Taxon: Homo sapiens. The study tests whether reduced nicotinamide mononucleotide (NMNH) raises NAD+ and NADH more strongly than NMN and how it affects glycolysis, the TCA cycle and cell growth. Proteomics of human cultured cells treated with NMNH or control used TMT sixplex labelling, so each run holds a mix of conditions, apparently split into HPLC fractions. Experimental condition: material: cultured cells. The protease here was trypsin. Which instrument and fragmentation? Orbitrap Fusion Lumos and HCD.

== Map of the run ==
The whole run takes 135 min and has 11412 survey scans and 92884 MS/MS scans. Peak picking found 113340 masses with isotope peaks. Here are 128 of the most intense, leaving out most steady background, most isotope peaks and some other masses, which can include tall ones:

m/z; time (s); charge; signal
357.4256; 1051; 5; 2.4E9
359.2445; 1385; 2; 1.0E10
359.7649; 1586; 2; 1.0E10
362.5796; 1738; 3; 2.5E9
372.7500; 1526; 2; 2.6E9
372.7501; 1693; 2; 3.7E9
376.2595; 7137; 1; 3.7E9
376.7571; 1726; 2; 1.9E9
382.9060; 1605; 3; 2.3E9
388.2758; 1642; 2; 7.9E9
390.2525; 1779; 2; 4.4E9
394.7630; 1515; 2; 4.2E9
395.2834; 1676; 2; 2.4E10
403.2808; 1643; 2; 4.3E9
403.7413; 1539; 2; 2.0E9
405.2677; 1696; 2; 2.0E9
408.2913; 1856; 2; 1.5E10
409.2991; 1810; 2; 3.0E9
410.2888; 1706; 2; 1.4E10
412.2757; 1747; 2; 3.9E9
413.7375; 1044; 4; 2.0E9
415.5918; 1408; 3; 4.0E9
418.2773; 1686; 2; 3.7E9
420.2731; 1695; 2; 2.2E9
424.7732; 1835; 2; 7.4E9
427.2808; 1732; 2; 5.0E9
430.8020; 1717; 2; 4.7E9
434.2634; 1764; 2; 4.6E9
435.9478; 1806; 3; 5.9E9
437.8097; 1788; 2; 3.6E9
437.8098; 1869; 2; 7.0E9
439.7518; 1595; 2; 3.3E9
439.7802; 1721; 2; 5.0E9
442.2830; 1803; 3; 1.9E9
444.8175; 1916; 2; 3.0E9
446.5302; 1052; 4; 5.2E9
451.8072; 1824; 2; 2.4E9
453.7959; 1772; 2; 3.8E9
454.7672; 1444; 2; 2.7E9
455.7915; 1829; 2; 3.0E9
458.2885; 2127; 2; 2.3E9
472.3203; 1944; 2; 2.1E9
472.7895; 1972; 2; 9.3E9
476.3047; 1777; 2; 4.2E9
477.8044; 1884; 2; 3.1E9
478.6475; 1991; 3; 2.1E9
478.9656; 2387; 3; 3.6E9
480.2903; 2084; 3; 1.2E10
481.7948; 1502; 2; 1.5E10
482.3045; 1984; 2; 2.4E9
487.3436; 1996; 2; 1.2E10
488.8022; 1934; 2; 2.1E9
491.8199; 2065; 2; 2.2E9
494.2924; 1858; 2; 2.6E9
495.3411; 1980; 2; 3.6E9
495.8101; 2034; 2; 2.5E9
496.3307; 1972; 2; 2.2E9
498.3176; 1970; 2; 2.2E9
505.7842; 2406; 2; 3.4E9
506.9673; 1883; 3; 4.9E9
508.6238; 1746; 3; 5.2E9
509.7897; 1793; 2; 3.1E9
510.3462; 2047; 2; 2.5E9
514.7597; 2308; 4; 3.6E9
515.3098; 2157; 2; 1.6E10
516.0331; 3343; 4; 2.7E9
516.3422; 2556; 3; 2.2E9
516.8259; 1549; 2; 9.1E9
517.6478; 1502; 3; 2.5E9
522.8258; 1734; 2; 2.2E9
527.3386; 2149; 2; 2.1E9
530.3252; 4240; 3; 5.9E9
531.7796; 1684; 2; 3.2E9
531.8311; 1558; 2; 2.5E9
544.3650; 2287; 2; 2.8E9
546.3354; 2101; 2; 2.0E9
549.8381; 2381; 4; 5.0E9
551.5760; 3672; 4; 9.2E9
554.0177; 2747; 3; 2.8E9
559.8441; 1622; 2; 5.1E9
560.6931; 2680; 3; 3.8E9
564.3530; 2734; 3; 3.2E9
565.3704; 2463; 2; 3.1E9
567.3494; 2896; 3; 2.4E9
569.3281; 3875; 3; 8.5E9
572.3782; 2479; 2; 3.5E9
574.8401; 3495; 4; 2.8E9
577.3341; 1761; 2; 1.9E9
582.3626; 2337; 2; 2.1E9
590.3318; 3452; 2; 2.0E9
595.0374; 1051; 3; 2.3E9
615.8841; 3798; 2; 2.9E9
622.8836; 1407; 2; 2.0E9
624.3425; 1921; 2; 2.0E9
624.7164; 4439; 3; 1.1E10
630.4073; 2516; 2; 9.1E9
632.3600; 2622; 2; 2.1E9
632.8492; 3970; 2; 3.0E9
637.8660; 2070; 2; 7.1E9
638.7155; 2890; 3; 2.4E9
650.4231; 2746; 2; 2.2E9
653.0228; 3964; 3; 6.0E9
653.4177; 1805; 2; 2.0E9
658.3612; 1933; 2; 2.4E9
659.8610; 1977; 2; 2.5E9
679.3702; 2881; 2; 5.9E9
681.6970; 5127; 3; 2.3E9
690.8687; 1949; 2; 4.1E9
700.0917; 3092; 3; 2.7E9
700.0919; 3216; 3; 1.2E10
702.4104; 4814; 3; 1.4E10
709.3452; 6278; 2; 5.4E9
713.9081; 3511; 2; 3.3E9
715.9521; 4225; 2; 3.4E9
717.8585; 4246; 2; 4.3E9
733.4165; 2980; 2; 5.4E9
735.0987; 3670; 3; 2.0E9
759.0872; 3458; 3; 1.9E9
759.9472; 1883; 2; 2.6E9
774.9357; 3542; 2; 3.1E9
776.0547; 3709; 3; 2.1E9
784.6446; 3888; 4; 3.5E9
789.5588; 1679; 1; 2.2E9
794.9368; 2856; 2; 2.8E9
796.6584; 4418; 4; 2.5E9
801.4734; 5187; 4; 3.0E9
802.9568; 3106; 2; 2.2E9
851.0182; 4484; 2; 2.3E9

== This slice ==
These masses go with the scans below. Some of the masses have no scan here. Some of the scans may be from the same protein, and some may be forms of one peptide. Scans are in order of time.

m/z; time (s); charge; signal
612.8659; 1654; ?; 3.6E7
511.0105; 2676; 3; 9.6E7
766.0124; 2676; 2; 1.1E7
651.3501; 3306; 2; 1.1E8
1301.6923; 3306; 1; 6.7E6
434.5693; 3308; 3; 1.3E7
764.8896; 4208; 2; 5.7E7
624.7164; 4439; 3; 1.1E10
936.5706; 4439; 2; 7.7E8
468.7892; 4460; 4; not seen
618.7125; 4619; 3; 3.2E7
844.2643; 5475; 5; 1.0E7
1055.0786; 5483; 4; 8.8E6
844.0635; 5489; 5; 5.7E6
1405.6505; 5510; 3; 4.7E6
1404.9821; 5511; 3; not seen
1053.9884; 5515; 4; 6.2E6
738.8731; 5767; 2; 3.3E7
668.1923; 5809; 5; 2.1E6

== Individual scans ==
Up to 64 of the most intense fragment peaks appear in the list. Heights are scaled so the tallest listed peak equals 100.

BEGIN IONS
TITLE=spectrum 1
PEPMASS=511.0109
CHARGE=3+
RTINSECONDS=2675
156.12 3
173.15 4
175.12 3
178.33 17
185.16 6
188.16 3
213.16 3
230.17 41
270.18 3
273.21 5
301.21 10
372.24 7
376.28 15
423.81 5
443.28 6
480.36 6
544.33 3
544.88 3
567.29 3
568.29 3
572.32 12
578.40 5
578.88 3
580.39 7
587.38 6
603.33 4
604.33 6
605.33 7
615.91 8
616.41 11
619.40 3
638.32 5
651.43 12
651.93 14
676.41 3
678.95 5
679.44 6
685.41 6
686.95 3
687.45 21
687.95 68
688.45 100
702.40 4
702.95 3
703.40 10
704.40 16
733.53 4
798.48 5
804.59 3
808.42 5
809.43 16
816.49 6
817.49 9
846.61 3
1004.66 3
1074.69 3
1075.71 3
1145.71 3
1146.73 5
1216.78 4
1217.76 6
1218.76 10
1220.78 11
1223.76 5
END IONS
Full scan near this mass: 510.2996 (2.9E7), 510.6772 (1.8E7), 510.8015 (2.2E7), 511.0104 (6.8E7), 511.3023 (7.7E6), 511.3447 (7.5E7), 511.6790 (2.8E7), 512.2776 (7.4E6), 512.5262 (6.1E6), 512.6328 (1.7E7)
ID: [TMT6plex]-AAAELLK[TMT6plex]K[TMT6plex]
How sure: 99%
Identified fragments: y1 (376.28), y2 (733.53), y3 (846.61), y3(2+) (423.81), y4(2+) (480.36), y5(2+) (544.88), y6(2+) (580.39), y7(2+) (615.91), b1 (301.21), b2 (372.24), b3 (443.28), b4 (572.32), b5 (685.41), b6 (798.48), a1 (273.21), a4 (544.33), cleaved tag (230.17), y7(2+)+i (616.41)

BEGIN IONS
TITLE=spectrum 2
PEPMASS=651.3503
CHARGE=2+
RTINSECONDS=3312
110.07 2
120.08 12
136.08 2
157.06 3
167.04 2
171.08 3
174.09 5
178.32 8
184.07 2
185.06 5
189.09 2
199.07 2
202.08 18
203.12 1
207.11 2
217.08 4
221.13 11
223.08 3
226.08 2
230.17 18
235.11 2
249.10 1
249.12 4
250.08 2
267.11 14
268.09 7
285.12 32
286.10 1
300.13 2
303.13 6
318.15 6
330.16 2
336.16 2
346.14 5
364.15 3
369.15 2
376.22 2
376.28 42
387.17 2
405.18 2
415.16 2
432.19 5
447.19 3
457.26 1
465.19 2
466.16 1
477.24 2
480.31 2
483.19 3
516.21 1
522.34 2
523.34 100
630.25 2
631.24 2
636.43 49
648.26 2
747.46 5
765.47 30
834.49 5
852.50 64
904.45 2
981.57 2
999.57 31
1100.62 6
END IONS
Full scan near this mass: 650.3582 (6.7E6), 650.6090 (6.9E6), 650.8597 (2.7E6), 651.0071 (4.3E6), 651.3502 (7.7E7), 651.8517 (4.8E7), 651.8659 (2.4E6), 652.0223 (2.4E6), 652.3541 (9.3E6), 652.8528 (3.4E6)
ID: NSTFSEIFK[TMT6plex]
How sure: 99%
Identified fragments: y1 (376.28), y2 (523.34), y3 (636.43), y4 (765.47), y5 (852.50), y6 (999.57), y7 (1100.62), b2 (202.08), b3 (303.13), y4-H2O (747.46), y5-H2O (834.49), y6-H2O (981.57), b2-H2O (184.07), b2-NH3 (185.06), b3-H2O (285.12), b3-NH3 (286.10), b4-H2O (432.19), b6-H2O (648.26), a2 (174.09), int(ST-H2O) (171.08), int(ST) (189.09), int(SE-H2O) (199.07), int(FS-CO) (207.11), int(SE) (217.08), int(TF-CO) (221.13), int(FS) (235.11), int(TF) (249.12), int(STF-H2O) (318.15), int(SEI) (330.16), int(STF) (336.16), int(FSE-H2O) (346.14), int(FSE) (364.15), int(FSEI) (477.24), immonium F (120.08), cleaved tag (230.17)

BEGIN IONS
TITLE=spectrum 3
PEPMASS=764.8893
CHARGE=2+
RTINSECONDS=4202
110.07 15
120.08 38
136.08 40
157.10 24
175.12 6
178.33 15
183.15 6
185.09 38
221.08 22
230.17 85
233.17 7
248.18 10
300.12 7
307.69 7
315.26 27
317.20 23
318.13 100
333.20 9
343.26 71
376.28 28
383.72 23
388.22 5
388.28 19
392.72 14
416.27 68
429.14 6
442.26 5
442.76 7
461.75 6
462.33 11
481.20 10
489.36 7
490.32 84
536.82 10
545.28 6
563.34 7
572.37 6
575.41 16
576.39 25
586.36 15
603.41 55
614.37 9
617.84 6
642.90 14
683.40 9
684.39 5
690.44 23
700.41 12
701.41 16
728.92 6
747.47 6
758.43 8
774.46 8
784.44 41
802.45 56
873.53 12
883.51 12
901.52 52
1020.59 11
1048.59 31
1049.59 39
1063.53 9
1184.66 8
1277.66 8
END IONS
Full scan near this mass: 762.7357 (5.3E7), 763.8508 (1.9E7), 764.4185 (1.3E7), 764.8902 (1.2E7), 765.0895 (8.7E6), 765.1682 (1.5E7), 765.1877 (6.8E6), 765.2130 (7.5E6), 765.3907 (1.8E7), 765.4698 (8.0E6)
ID: [TMT6plex]-SVPTSTVFYPSD
How sure: 99%
Identified fragments: y2 (221.08), y3 (318.13), y4 (481.20), b1 (317.20), b2 (416.27), b4 (614.37), b5 (701.41), b6 (802.45), b7 (901.52), b8 (1048.59), y3-H2O (300.12), b5-H2O (683.40), b6-H2O (784.44), b7-H2O (883.51), a2 (388.28), a6 (774.46), a7 (873.53), a8 (1020.59), immonium F (120.08), immonium Y (136.08), cleaved tag (230.17), b8+i (1049.59)

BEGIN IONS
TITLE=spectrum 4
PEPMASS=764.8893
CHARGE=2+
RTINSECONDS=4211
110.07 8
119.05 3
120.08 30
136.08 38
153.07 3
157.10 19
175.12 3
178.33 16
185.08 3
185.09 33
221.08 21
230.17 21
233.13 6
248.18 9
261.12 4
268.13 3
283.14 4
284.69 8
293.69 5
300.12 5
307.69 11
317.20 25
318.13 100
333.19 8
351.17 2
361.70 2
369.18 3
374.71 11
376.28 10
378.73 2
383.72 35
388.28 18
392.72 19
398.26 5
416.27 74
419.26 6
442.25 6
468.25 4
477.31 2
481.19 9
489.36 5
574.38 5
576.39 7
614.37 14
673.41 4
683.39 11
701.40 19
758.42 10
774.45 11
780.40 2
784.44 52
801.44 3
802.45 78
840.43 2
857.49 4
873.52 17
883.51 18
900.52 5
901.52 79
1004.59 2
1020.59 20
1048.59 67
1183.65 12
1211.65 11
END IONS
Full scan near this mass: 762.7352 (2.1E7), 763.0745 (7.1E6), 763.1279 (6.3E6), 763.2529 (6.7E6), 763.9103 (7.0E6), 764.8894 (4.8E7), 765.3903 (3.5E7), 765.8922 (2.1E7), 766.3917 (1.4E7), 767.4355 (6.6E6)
The same precursor as scan 3 and at about the same time. Recurring here: scan 3's b4, b5, b6, b7, b8, y2, y3 and y4.
ID: [TMT6plex]-SVPTSTVFYPSD
How sure: 99%
Identified fragments: y2 (221.08), y3 (318.13), y4 (481.19), b1 (317.20), b2 (416.27), b4 (614.37), b5 (701.40), b6 (802.45), b7 (901.52), b8 (1048.59), b9 (1211.65), y3-H2O (300.12), b2-H2O (398.26), b5-H2O (683.39), b6-H2O (784.44), b7-H2O (883.51), a2 (388.28), a5 (673.41), a6 (774.45), a7 (873.52), a8 (1020.59), a9 (1183.65), int(PS-CO) (157.10), int(PS) (185.09), int(YP-CO) (233.13), int(YP) (261.12), immonium F (120.08), immonium Y (136.08), cleaved tag (230.17)

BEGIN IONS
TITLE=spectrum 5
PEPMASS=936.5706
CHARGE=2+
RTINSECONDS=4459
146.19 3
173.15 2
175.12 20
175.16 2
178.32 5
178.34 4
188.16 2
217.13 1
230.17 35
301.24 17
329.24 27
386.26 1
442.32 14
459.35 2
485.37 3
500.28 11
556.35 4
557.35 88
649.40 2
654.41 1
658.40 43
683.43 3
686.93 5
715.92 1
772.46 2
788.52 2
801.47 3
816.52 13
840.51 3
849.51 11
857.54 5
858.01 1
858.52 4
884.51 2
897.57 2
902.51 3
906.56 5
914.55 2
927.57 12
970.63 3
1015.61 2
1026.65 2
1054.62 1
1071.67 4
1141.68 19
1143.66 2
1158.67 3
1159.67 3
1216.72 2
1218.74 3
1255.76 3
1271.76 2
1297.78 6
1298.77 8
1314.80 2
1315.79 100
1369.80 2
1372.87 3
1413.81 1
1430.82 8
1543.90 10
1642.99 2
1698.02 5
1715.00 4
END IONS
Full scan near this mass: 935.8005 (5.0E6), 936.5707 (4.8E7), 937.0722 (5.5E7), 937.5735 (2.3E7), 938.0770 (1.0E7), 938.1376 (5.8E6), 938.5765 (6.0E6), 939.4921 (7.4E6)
ID: [TMT6plex]-VLDPFTIK[TMT6plex]PLDR
How sure: 99%
Identified fragments: y1 (175.12), y4 (500.28), y5 (857.54), y6 (970.63), y7 (1071.67), y8 (1218.74), y9 (1315.79), y9(2+) (658.40), y10 (1430.82), y10(2+) (715.92), y11 (1543.90), y11(2+) (772.46), b1 (329.24), b2 (442.32), b3 (557.35), b4 (654.41), b5 (801.47), b6 (902.51), b7 (1015.61), b8 (1372.87), b8(2+) (686.93), b11 (1698.02), b11(2+) (849.51), y5-NH3 (840.51), y9-H2O (1297.78), y9-NH3 (1298.77), y9-H2O(2+) (649.40), y10-NH3 (1413.81), b6-H2O (884.51), a1 (301.24), parent-H2O(2+) (927.57), int(K[TMT6plex]PLD) (683.43), int(PFTIK[TMT6plex]) (816.52), cleaved tag (230.17)

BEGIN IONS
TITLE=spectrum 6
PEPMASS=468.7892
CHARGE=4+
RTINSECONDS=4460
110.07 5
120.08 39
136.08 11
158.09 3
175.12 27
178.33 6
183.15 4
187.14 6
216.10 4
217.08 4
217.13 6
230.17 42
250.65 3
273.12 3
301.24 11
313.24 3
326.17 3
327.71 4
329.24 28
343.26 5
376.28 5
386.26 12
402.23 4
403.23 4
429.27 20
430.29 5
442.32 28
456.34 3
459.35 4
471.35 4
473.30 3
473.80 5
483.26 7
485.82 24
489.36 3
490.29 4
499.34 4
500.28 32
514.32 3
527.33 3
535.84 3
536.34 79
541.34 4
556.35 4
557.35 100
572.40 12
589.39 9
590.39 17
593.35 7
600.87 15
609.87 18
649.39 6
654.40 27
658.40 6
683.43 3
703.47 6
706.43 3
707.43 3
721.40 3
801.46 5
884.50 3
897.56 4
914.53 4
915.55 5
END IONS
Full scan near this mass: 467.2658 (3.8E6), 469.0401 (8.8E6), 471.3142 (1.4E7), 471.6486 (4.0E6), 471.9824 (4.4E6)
The same neutral mass as scan 5, at another charge and at about the same time. The peaks in common include scan 5's b1, b2, b3, b4, b5, y1, y4 and y9(2+).
ID: [TMT6plex]-VLDPFTIK[TMT6plex]PLDR
How sure: 99%
Identified fragments: y1 (175.12), y3 (403.23), y4 (500.28), y4(2+) (250.65), y5(2+) (429.27), y6(2+) (485.82), y7(2+) (536.34), y8(2+) (609.87), y9(2+) (658.40), b1 (329.24), b2 (442.32), b3 (557.35), b4 (654.40), b5 (801.46), y1-NH3 (158.09), y2-NH3 (273.12), y4-NH3 (483.26), y7-H2O(2+) (527.33), y8-H2O(2+) (600.87), y9-H2O(2+) (649.39), b6-H2O (884.50), a1 (301.24), int(LDP) (326.17), int(IK[TMT6plex]) (471.35), int(TIK[TMT6plex]) (572.40), int(K[TMT6plex]PLD) (683.43), immonium F (120.08), cleaved tag (230.17)

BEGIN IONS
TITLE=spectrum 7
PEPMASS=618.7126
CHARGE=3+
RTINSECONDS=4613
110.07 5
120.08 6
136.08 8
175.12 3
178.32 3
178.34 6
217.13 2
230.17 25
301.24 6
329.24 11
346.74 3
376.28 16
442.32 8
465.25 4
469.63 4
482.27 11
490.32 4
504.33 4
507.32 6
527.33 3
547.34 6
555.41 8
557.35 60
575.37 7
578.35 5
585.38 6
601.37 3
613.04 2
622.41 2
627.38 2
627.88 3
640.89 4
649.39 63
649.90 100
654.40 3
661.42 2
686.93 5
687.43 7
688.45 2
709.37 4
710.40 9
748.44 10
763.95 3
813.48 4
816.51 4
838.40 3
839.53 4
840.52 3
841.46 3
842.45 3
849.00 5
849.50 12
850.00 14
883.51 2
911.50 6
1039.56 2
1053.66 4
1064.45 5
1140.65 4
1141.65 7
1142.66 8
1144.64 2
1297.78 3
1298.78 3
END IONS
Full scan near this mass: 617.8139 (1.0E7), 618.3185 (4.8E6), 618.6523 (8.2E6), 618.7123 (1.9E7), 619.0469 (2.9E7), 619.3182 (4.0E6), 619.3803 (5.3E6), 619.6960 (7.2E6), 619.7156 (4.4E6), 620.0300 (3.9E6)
Relative to scan 5, the neutral mass is about 18.01 Da lighter. Recurring here: that scan's b1, b2, b3, b4, b8(2+) and y1. Shifted by that mass, divided by the ion's charge: scan 5's b11(2+) to 840.52, y4 to 482.27, y5 to 839.53, y7 to 1053.66, y9 to 1297.78.
ID: [TMT6plex]-VLDPFTIK[TMT6plex]PLD[Dehydrated]R
How sure: 85%
Identified fragments: y1 (175.12), y4 (482.27), y5 (839.53), y7 (1053.66), y7(2+) (527.33), y9 (1297.78), y9(2+) (649.39), b1 (329.24), b2 (442.32), b3 (557.35), b4 (654.40), b8(2+) (686.93), b11(2+) (840.52), y4-NH3 (465.25), y9-NH3(2+) (640.89), a1 (301.24), parent-NH3(3+) (613.04), int(PFTIK[TMT6plex]) (816.51), immonium F (120.08), cleaved tag (230.17), y9(2+)+i (649.90), b8(2+)+i (687.43), y9+i (1298.78)

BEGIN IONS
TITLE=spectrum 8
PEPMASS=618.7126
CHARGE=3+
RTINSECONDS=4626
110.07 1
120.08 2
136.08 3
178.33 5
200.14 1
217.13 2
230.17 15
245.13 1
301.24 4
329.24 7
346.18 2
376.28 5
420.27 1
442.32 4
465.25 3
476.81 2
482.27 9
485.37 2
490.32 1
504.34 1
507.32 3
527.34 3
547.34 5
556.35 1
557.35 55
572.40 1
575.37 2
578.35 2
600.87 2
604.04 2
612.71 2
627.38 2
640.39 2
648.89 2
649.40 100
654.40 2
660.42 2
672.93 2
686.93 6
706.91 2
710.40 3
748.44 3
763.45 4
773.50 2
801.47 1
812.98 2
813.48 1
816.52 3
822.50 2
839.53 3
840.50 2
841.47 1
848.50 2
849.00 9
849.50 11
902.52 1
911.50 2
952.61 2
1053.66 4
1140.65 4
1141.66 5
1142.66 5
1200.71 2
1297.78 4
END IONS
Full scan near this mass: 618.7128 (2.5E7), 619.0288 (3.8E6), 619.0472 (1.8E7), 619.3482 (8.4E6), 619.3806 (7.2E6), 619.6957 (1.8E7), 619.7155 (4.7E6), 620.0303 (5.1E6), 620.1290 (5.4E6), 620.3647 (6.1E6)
Same precursor as scan 7 and at about the same time. Shared peaks include that scan's b8(2+), b11(2+), y4, y5, y7, y7(2+), y9 and y9(2+).
ID: [TMT6plex]-VLDPFTIK[TMT6plex]PLD[Dehydrated]R
How sure: 85%
Identified fragments: y4 (482.27), y5 (839.53), y5(2+) (420.27), y6 (952.61), y6(2+) (476.81), y7 (1053.66), y7(2+) (527.34), y8 (1200.71), y8(2+) (600.87), y9 (1297.78), y9(2+) (649.40), y10(2+) (706.91), y11(2+) (763.45), b1 (329.24), b2 (442.32), b3 (557.35), b4 (654.40), b5 (801.47), b6 (902.52), b8(2+) (686.93), b11(2+) (840.50), y4-NH3 (465.25), y5-NH3 (822.50), y9-H2O(2+) (640.39), a1 (301.24), parent-H2O(3+) (612.71), int(PF-CO) (217.13), int(PF) (245.13), int(PFT) (346.18), int(TIK[TMT6plex]) (572.40), int(PFTIK[TMT6plex]) (816.52), immonium F (120.08), cleaved tag (230.17)

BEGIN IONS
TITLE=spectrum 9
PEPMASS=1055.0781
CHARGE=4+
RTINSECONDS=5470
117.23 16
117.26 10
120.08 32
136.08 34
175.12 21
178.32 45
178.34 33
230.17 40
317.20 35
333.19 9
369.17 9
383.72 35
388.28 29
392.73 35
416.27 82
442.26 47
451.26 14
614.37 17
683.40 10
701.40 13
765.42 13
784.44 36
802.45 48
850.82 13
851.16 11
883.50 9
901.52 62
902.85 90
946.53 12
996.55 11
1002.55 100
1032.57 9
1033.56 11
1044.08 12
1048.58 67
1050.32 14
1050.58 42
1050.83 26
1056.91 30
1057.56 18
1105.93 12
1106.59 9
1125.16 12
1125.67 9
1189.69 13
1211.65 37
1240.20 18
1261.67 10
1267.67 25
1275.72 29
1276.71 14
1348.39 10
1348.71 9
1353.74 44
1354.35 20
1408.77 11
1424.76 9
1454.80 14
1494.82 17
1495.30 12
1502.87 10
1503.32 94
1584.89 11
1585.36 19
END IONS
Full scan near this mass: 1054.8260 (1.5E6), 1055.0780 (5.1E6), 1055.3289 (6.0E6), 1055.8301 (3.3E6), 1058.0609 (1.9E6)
ID: [TMT6plex]-SVPTSTVFYPSDGVATEK[TMT6plex]AVELAANTK[TMT6plex]GIC[Carbamidomethyl]FIR with an M+1 precursor
How sure: 99%
Identified fragments: y1 (175.12), y6 (765.42), y15(2+) (946.53), y16(2+) (1125.16), y17(2+) (1189.69), y18(2+) (1240.20), y19(2+) (1275.72), y19(3+) (850.82), y21(3+) (902.85), y23(2+) (1454.80), y24(2+) (1503.32), y24(3+) (1002.55), y25(3+) (1056.91), y26(3+) (1105.93), y31(3+) (1267.67), b1 (317.20), b2 (416.27), b4 (614.37), b5 (701.40), b6 (802.45), b7 (901.52), b8 (1048.58), b9 (1211.65), y24-NH3(2+) (1494.82), b5-H2O (683.40), b6-H2O (784.44), b7-H2O (883.50), a2 (388.28), parent-H2O(4+) (1050.32), parent-NH3(4+) (1050.58), immonium F (120.08), immonium Y (136.08), cleaved tag (230.17), parent-NH3(4+)+i (1050.83)

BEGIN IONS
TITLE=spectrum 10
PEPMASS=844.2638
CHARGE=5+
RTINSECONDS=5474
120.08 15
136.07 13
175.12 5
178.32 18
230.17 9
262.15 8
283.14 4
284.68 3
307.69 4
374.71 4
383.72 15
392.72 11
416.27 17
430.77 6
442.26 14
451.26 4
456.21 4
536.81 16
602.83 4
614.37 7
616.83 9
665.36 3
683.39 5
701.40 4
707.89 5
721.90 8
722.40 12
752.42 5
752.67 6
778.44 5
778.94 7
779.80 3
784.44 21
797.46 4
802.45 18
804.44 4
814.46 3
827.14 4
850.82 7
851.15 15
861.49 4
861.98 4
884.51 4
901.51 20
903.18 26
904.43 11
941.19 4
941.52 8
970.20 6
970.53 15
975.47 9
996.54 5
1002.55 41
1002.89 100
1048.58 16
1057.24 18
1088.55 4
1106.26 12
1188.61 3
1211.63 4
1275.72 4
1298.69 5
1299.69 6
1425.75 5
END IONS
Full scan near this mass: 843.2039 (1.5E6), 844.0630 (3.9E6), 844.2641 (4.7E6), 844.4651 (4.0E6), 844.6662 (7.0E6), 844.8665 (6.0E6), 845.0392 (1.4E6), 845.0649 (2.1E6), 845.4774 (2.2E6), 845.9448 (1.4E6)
ID: [TMT6plex]-SVPTSTVFYPSDGVATEK[TMT6plex]AVELAANTK[TMT6plex]GIC[Carbamidomethyl]FIR with an M+1 precursor
How sure: 90%
Identified fragments: y1 (175.12), y13(2+) (861.49), y18(3+) (827.14), y19(2+) (1275.72), y19(3+) (850.82), y22(3+) (941.19), y23(3+) (970.20), y24(3+) (1002.55), b2 (416.27), b4 (614.37), b5 (701.40), b6 (802.45), b7 (901.51), b8 (1048.58), b9 (1211.63), b5-H2O (683.39), b6-H2O (784.44), immonium F (120.08), immonium Y (136.07), cleaved tag (230.17), y19(3+)+i (851.15), y22(3+)+i (941.52), y23(3+)+i (970.53), y24(3+)+i (1002.89)

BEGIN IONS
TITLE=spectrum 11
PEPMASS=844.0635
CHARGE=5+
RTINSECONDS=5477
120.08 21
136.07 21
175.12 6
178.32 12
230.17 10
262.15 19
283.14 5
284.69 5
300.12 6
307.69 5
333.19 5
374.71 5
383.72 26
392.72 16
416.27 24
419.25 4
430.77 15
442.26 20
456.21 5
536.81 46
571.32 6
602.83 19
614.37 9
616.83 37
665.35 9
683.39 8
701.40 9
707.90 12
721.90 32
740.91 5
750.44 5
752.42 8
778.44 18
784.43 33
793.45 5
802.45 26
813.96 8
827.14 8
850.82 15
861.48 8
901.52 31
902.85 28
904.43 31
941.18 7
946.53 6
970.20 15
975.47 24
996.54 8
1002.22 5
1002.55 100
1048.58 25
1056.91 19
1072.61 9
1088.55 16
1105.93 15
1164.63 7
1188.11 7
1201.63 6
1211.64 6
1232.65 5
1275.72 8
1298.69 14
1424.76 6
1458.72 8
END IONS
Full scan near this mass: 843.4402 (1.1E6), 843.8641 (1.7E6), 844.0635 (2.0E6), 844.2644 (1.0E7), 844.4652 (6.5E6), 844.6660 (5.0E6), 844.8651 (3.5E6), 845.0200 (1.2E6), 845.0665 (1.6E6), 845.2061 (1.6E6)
Relative to scan 3, this peptide measures about 2687.52 Da heavier. Shared peaks include that scan's b2, b4, b5, b6, b7 and b8.
ID: [TMT6plex]-SVPTSTVFYPSDGVATEK[TMT6plex]AVELAANTK[TMT6plex]GIC[Carbamidomethyl]FIR
How sure: 99%
Identified fragments: y1 (175.12), y13(2+) (861.48), y15(2+) (946.53), y16(3+) (750.44), y17(3+) (793.45), y18(3+) (827.14), y19(2+) (1275.72), y19(3+) (850.82), y21(3+) (902.85), y22(3+) (941.18), y23(3+) (970.20), y24(3+) (1002.55), y25(3+) (1056.91), y26(3+) (1105.93), y29(3+) (1201.63), b2 (416.27), b4 (614.37), b5 (701.40), b6 (802.45), b7 (901.52), b8 (1048.58), b9 (1211.64), b5-H2O (683.39), b6-H2O (784.43), int(PSD) (300.12), int(PSDGV) (456.21), immonium F (120.08), immonium Y (136.07), cleaved tag (230.17)

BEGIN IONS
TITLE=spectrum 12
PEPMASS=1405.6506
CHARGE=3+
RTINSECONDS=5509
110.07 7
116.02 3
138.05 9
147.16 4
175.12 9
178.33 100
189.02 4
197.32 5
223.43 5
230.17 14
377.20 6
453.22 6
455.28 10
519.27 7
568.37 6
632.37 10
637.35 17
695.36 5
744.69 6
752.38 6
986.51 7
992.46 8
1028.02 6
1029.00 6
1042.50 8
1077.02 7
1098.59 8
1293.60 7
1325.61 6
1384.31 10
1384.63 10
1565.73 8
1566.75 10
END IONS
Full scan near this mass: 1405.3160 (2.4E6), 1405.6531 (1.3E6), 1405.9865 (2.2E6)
ID: [TMT6plex]-M[Oxidation]AAISESNINLC[Carbamidomethyl]GSHC[Carbamidomethyl]GVSIGEDGPSQMALEDLAMFR with an M+2 precursor
How sure: 60%
Identified fragments: y1 (175.12), y3 (453.22), y5 (637.35), y6 (752.38), y14 (1565.73), b1 (377.20), b3 (519.27), b4 (632.37), b9-CH4SO (1098.59), immonium H (110.07), cleaved tag (230.17), y14+i (1566.75)

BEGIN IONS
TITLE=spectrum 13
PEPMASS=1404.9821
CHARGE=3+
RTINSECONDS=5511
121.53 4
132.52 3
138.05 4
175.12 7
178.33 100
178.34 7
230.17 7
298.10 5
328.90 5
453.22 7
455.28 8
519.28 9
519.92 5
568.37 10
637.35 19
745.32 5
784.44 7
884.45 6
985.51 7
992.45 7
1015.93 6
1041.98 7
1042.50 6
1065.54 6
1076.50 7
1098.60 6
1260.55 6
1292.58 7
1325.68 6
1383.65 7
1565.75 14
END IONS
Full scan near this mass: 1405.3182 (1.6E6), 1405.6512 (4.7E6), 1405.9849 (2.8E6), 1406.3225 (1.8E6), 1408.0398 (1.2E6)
ID: [TMT6plex]-M[Oxidation]AAISESNINLC[Carbamidomethyl]GSHC[Carbamidomethyl]GVSIGEDGPSQMALEDLAMFR
How sure: 60%
Identified fragments: y1 (175.12), y3 (453.22), y5 (637.35), y9 (1065.54), y14 (1565.75), y23(2+) (1260.55), b3 (519.28), b3-CH4SO (455.28), b8-CH4SO (985.51), b9-CH4SO (1098.60), b17-NH3(2+) (1015.93), parent-CH4SO(3+) (1383.65), cleaved tag (230.17)

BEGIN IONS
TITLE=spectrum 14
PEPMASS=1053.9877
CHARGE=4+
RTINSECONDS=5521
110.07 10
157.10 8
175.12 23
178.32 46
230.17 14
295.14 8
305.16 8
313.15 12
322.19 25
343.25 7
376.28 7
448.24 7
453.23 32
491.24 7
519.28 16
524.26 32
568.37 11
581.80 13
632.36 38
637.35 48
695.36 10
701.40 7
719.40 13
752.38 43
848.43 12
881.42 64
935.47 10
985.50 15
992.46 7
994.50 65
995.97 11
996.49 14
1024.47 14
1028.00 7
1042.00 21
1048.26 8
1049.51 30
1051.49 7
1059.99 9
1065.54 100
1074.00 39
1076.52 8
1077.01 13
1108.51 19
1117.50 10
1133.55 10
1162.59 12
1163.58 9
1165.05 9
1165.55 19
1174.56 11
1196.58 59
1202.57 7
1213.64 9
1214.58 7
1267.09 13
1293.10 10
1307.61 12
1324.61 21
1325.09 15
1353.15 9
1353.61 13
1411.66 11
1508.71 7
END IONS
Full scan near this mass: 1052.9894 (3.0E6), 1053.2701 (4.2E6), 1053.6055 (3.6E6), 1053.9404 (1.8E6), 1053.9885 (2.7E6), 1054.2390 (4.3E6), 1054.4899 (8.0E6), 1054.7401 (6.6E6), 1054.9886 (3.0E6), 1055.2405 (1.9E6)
ID: [TMT6plex]-M[Oxidation]AAISESNINLC[Carbamidomethyl]GSHC[Carbamidomethyl]GVSIGEDGPSQMALEDLAMFR
How sure: 99%
Identified fragments: y1 (175.12), y2 (322.19), y3 (453.23), y4 (524.26), y5 (637.35), y6 (752.38), y7 (881.42), y8 (994.50), y9 (1065.54), y10 (1196.58), y12 (1411.66), y13 (1508.71), b2 (448.24), b3 (519.28), b4 (632.36), b5 (719.40), b6 (848.43), b7 (935.47), b8 (1049.51), b9 (1162.59), b17(2+) (1024.47), b18(2+) (1074.00), b19(2+) (1117.50), b21(2+) (1202.57), b22(2+) (1267.09), y2-NH3 (305.16), y11-NH3 (1307.61), b4-CH4SO (568.37), b19-H2O(2+) (1108.51), b20-H2O(2+) (1165.05), b20-NH3(2+) (1165.55), int(GV) (157.10), int(PSQ-H2O) (295.14), int(PSQ) (313.15), immonium H (110.07), cleaved tag (230.17)

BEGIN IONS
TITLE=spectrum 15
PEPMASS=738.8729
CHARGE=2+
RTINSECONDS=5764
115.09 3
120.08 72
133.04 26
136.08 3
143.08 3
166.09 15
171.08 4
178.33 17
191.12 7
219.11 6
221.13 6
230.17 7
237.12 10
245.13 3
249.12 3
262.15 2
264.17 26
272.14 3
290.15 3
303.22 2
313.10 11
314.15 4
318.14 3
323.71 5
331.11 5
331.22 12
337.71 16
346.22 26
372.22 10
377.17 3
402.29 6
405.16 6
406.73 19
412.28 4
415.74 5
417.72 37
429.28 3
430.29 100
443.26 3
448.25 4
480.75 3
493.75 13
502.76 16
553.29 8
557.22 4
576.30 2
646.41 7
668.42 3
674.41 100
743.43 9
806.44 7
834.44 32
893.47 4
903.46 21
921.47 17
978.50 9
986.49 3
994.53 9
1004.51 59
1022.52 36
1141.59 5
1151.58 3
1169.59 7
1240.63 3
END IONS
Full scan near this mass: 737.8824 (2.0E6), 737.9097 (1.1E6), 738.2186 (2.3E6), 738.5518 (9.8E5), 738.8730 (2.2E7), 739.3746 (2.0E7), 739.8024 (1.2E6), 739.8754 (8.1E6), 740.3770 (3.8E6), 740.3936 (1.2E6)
ID: [TMT6plex]-TVPFC[Carbamidomethyl]STFAAF
How sure: 99%
Identified fragments: y1 (166.09), y2 (237.12), b1 (331.22), b2 (430.29), b4 (674.41), b5 (834.44), b6 (921.47), b7 (1022.52), b8 (1169.59), b9 (1240.63), y2-H2O (219.11), y3-H2O (290.15), b2-H2O (412.28), b6-H2O (903.46), b7-H2O (1004.51), b8-H2O (1151.58), a1 (303.22), a2 (402.29), a4 (646.41), a5 (806.44), a6 (893.47), a7 (994.53), a8 (1141.59), int(AA-CO) (115.09), int(AA) (143.08), int(TF-CO) (221.13), int(PF) (245.13), int(TF) (249.12), int(PFC[Carbamidomethyl]) (405.16), immonium F (120.08), immonium C(cam) (133.04), cleaved tag (230.17)

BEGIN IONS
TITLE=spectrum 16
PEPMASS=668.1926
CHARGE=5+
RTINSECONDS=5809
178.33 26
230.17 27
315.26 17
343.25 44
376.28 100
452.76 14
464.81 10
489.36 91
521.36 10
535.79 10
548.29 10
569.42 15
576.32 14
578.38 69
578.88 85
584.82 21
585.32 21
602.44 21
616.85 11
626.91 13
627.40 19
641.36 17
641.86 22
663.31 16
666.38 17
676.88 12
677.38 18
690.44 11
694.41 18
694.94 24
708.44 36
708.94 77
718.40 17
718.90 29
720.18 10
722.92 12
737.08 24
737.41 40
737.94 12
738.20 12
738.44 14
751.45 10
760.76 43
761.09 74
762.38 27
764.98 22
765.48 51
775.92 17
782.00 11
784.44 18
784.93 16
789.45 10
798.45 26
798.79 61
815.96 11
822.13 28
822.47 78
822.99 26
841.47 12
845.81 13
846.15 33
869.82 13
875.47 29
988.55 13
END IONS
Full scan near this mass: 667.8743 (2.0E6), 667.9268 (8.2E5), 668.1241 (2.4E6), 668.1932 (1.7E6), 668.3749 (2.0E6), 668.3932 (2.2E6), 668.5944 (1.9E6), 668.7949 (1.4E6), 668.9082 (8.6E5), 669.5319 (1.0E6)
ID: [TMT6plex]-SK[TMT6plex]DDQVTVIGAGVTLHEALAAAELLK[TMT6plex]
How sure: 99%
Identified fragments: y1 (376.28), y2 (489.36), y3 (602.44), b4(2+) (452.76), b7(2+) (616.85), b8(2+) (666.38), b9(2+) (722.92), b17(3+) (737.08), b18(3+) (760.76), b19(3+) (798.45), b20(3+) (822.13), b21(3+) (845.81), cleaved tag (230.17), b17(3+)+i (737.41), b18(3+)+i (761.09), b19(3+)+i (798.79), b20(3+)+i (822.47), b21(3+)+i (846.15)
Probable second peptide in the scan: [TMT6plex]-QLLHSC[Carbamidomethyl]TVIATNILLVDEIMR [z=4] - y4 (548.29), y5 (663.31), y6 (762.38), y7 (875.47), y8 (988.55)

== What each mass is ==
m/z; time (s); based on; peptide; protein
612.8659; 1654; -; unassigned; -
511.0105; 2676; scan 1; [TMT6plex]-AAAELLK[TMT6plex]K[TMT6plex]; TKT
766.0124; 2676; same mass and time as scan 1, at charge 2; [TMT6plex]-AAAELLK[TMT6plex]K[TMT6plex]; TKT
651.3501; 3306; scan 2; NSTFSEIFK[TMT6plex]; TKT
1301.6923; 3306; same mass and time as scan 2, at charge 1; NSTFSEIFK[TMT6plex]; TKT
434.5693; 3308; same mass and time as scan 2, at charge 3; NSTFSEIFK[TMT6plex]; TKT
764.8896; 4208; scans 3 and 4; [TMT6plex]-SVPTSTVFYPSD; TKT
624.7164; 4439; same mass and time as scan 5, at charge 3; [TMT6plex]-VLDPFTIK[TMT6plex]PLDR; TKT
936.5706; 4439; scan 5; [TMT6plex]-VLDPFTIK[TMT6plex]PLDR; TKT
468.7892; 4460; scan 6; [TMT6plex]-VLDPFTIK[TMT6plex]PLDR; TKT
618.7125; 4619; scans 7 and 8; [TMT6plex]-VLDPFTIK[TMT6plex]PLD[Dehydrated]R; TKT
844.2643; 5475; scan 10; [TMT6plex]-SVPTSTVFYPSDGVATEK[TMT6plex]AVELAANTK[TMT6plex]GIC[Carbamidomethyl]FIR with an M+1 precursor; TKT
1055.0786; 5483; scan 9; [TMT6plex]-SVPTSTVFYPSDGVATEK[TMT6plex]AVELAANTK[TMT6plex]GIC[Carbamidomethyl]FIR with an M+1 precursor; TKT
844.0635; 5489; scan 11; [TMT6plex]-SVPTSTVFYPSDGVATEK[TMT6plex]AVELAANTK[TMT6plex]GIC[Carbamidomethyl]FIR; TKT
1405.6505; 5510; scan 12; [TMT6plex]-M[Oxidation]AAISESNINLC[Carbamidomethyl]GSHC[Carbamidomethyl]GVSIGEDGPSQMALEDLAMFR with an M+2 precursor (uncertain); TKT, if the peptide is right
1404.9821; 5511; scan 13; [TMT6plex]-M[Oxidation]AAISESNINLC[Carbamidomethyl]GSHC[Carbamidomethyl]GVSIGEDGPSQMALEDLAMFR (uncertain); TKT, if the peptide is right
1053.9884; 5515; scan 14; [TMT6plex]-M[Oxidation]AAISESNINLC[Carbamidomethyl]GSHC[Carbamidomethyl]GVSIGEDGPSQMALEDLAMFR; TKT
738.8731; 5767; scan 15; [TMT6plex]-TVPFC[Carbamidomethyl]STFAAF; TKT
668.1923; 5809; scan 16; [TMT6plex]-SK[TMT6plex]DDQVTVIGAGVTLHEALAAAELLK[TMT6plex]; TKT

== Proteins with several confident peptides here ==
- Scans 1, 2, 3, 4, 5, 6, 7, 8, 9, 10, 11, 14, 15 and 16: 8 peptides of Transketolase (TKT, P29401). These scans cover residues 344-352, 382-392, 402-471, 498-524 and 531-542 of its 623 residues. Scans 12 and 13 may belong here too.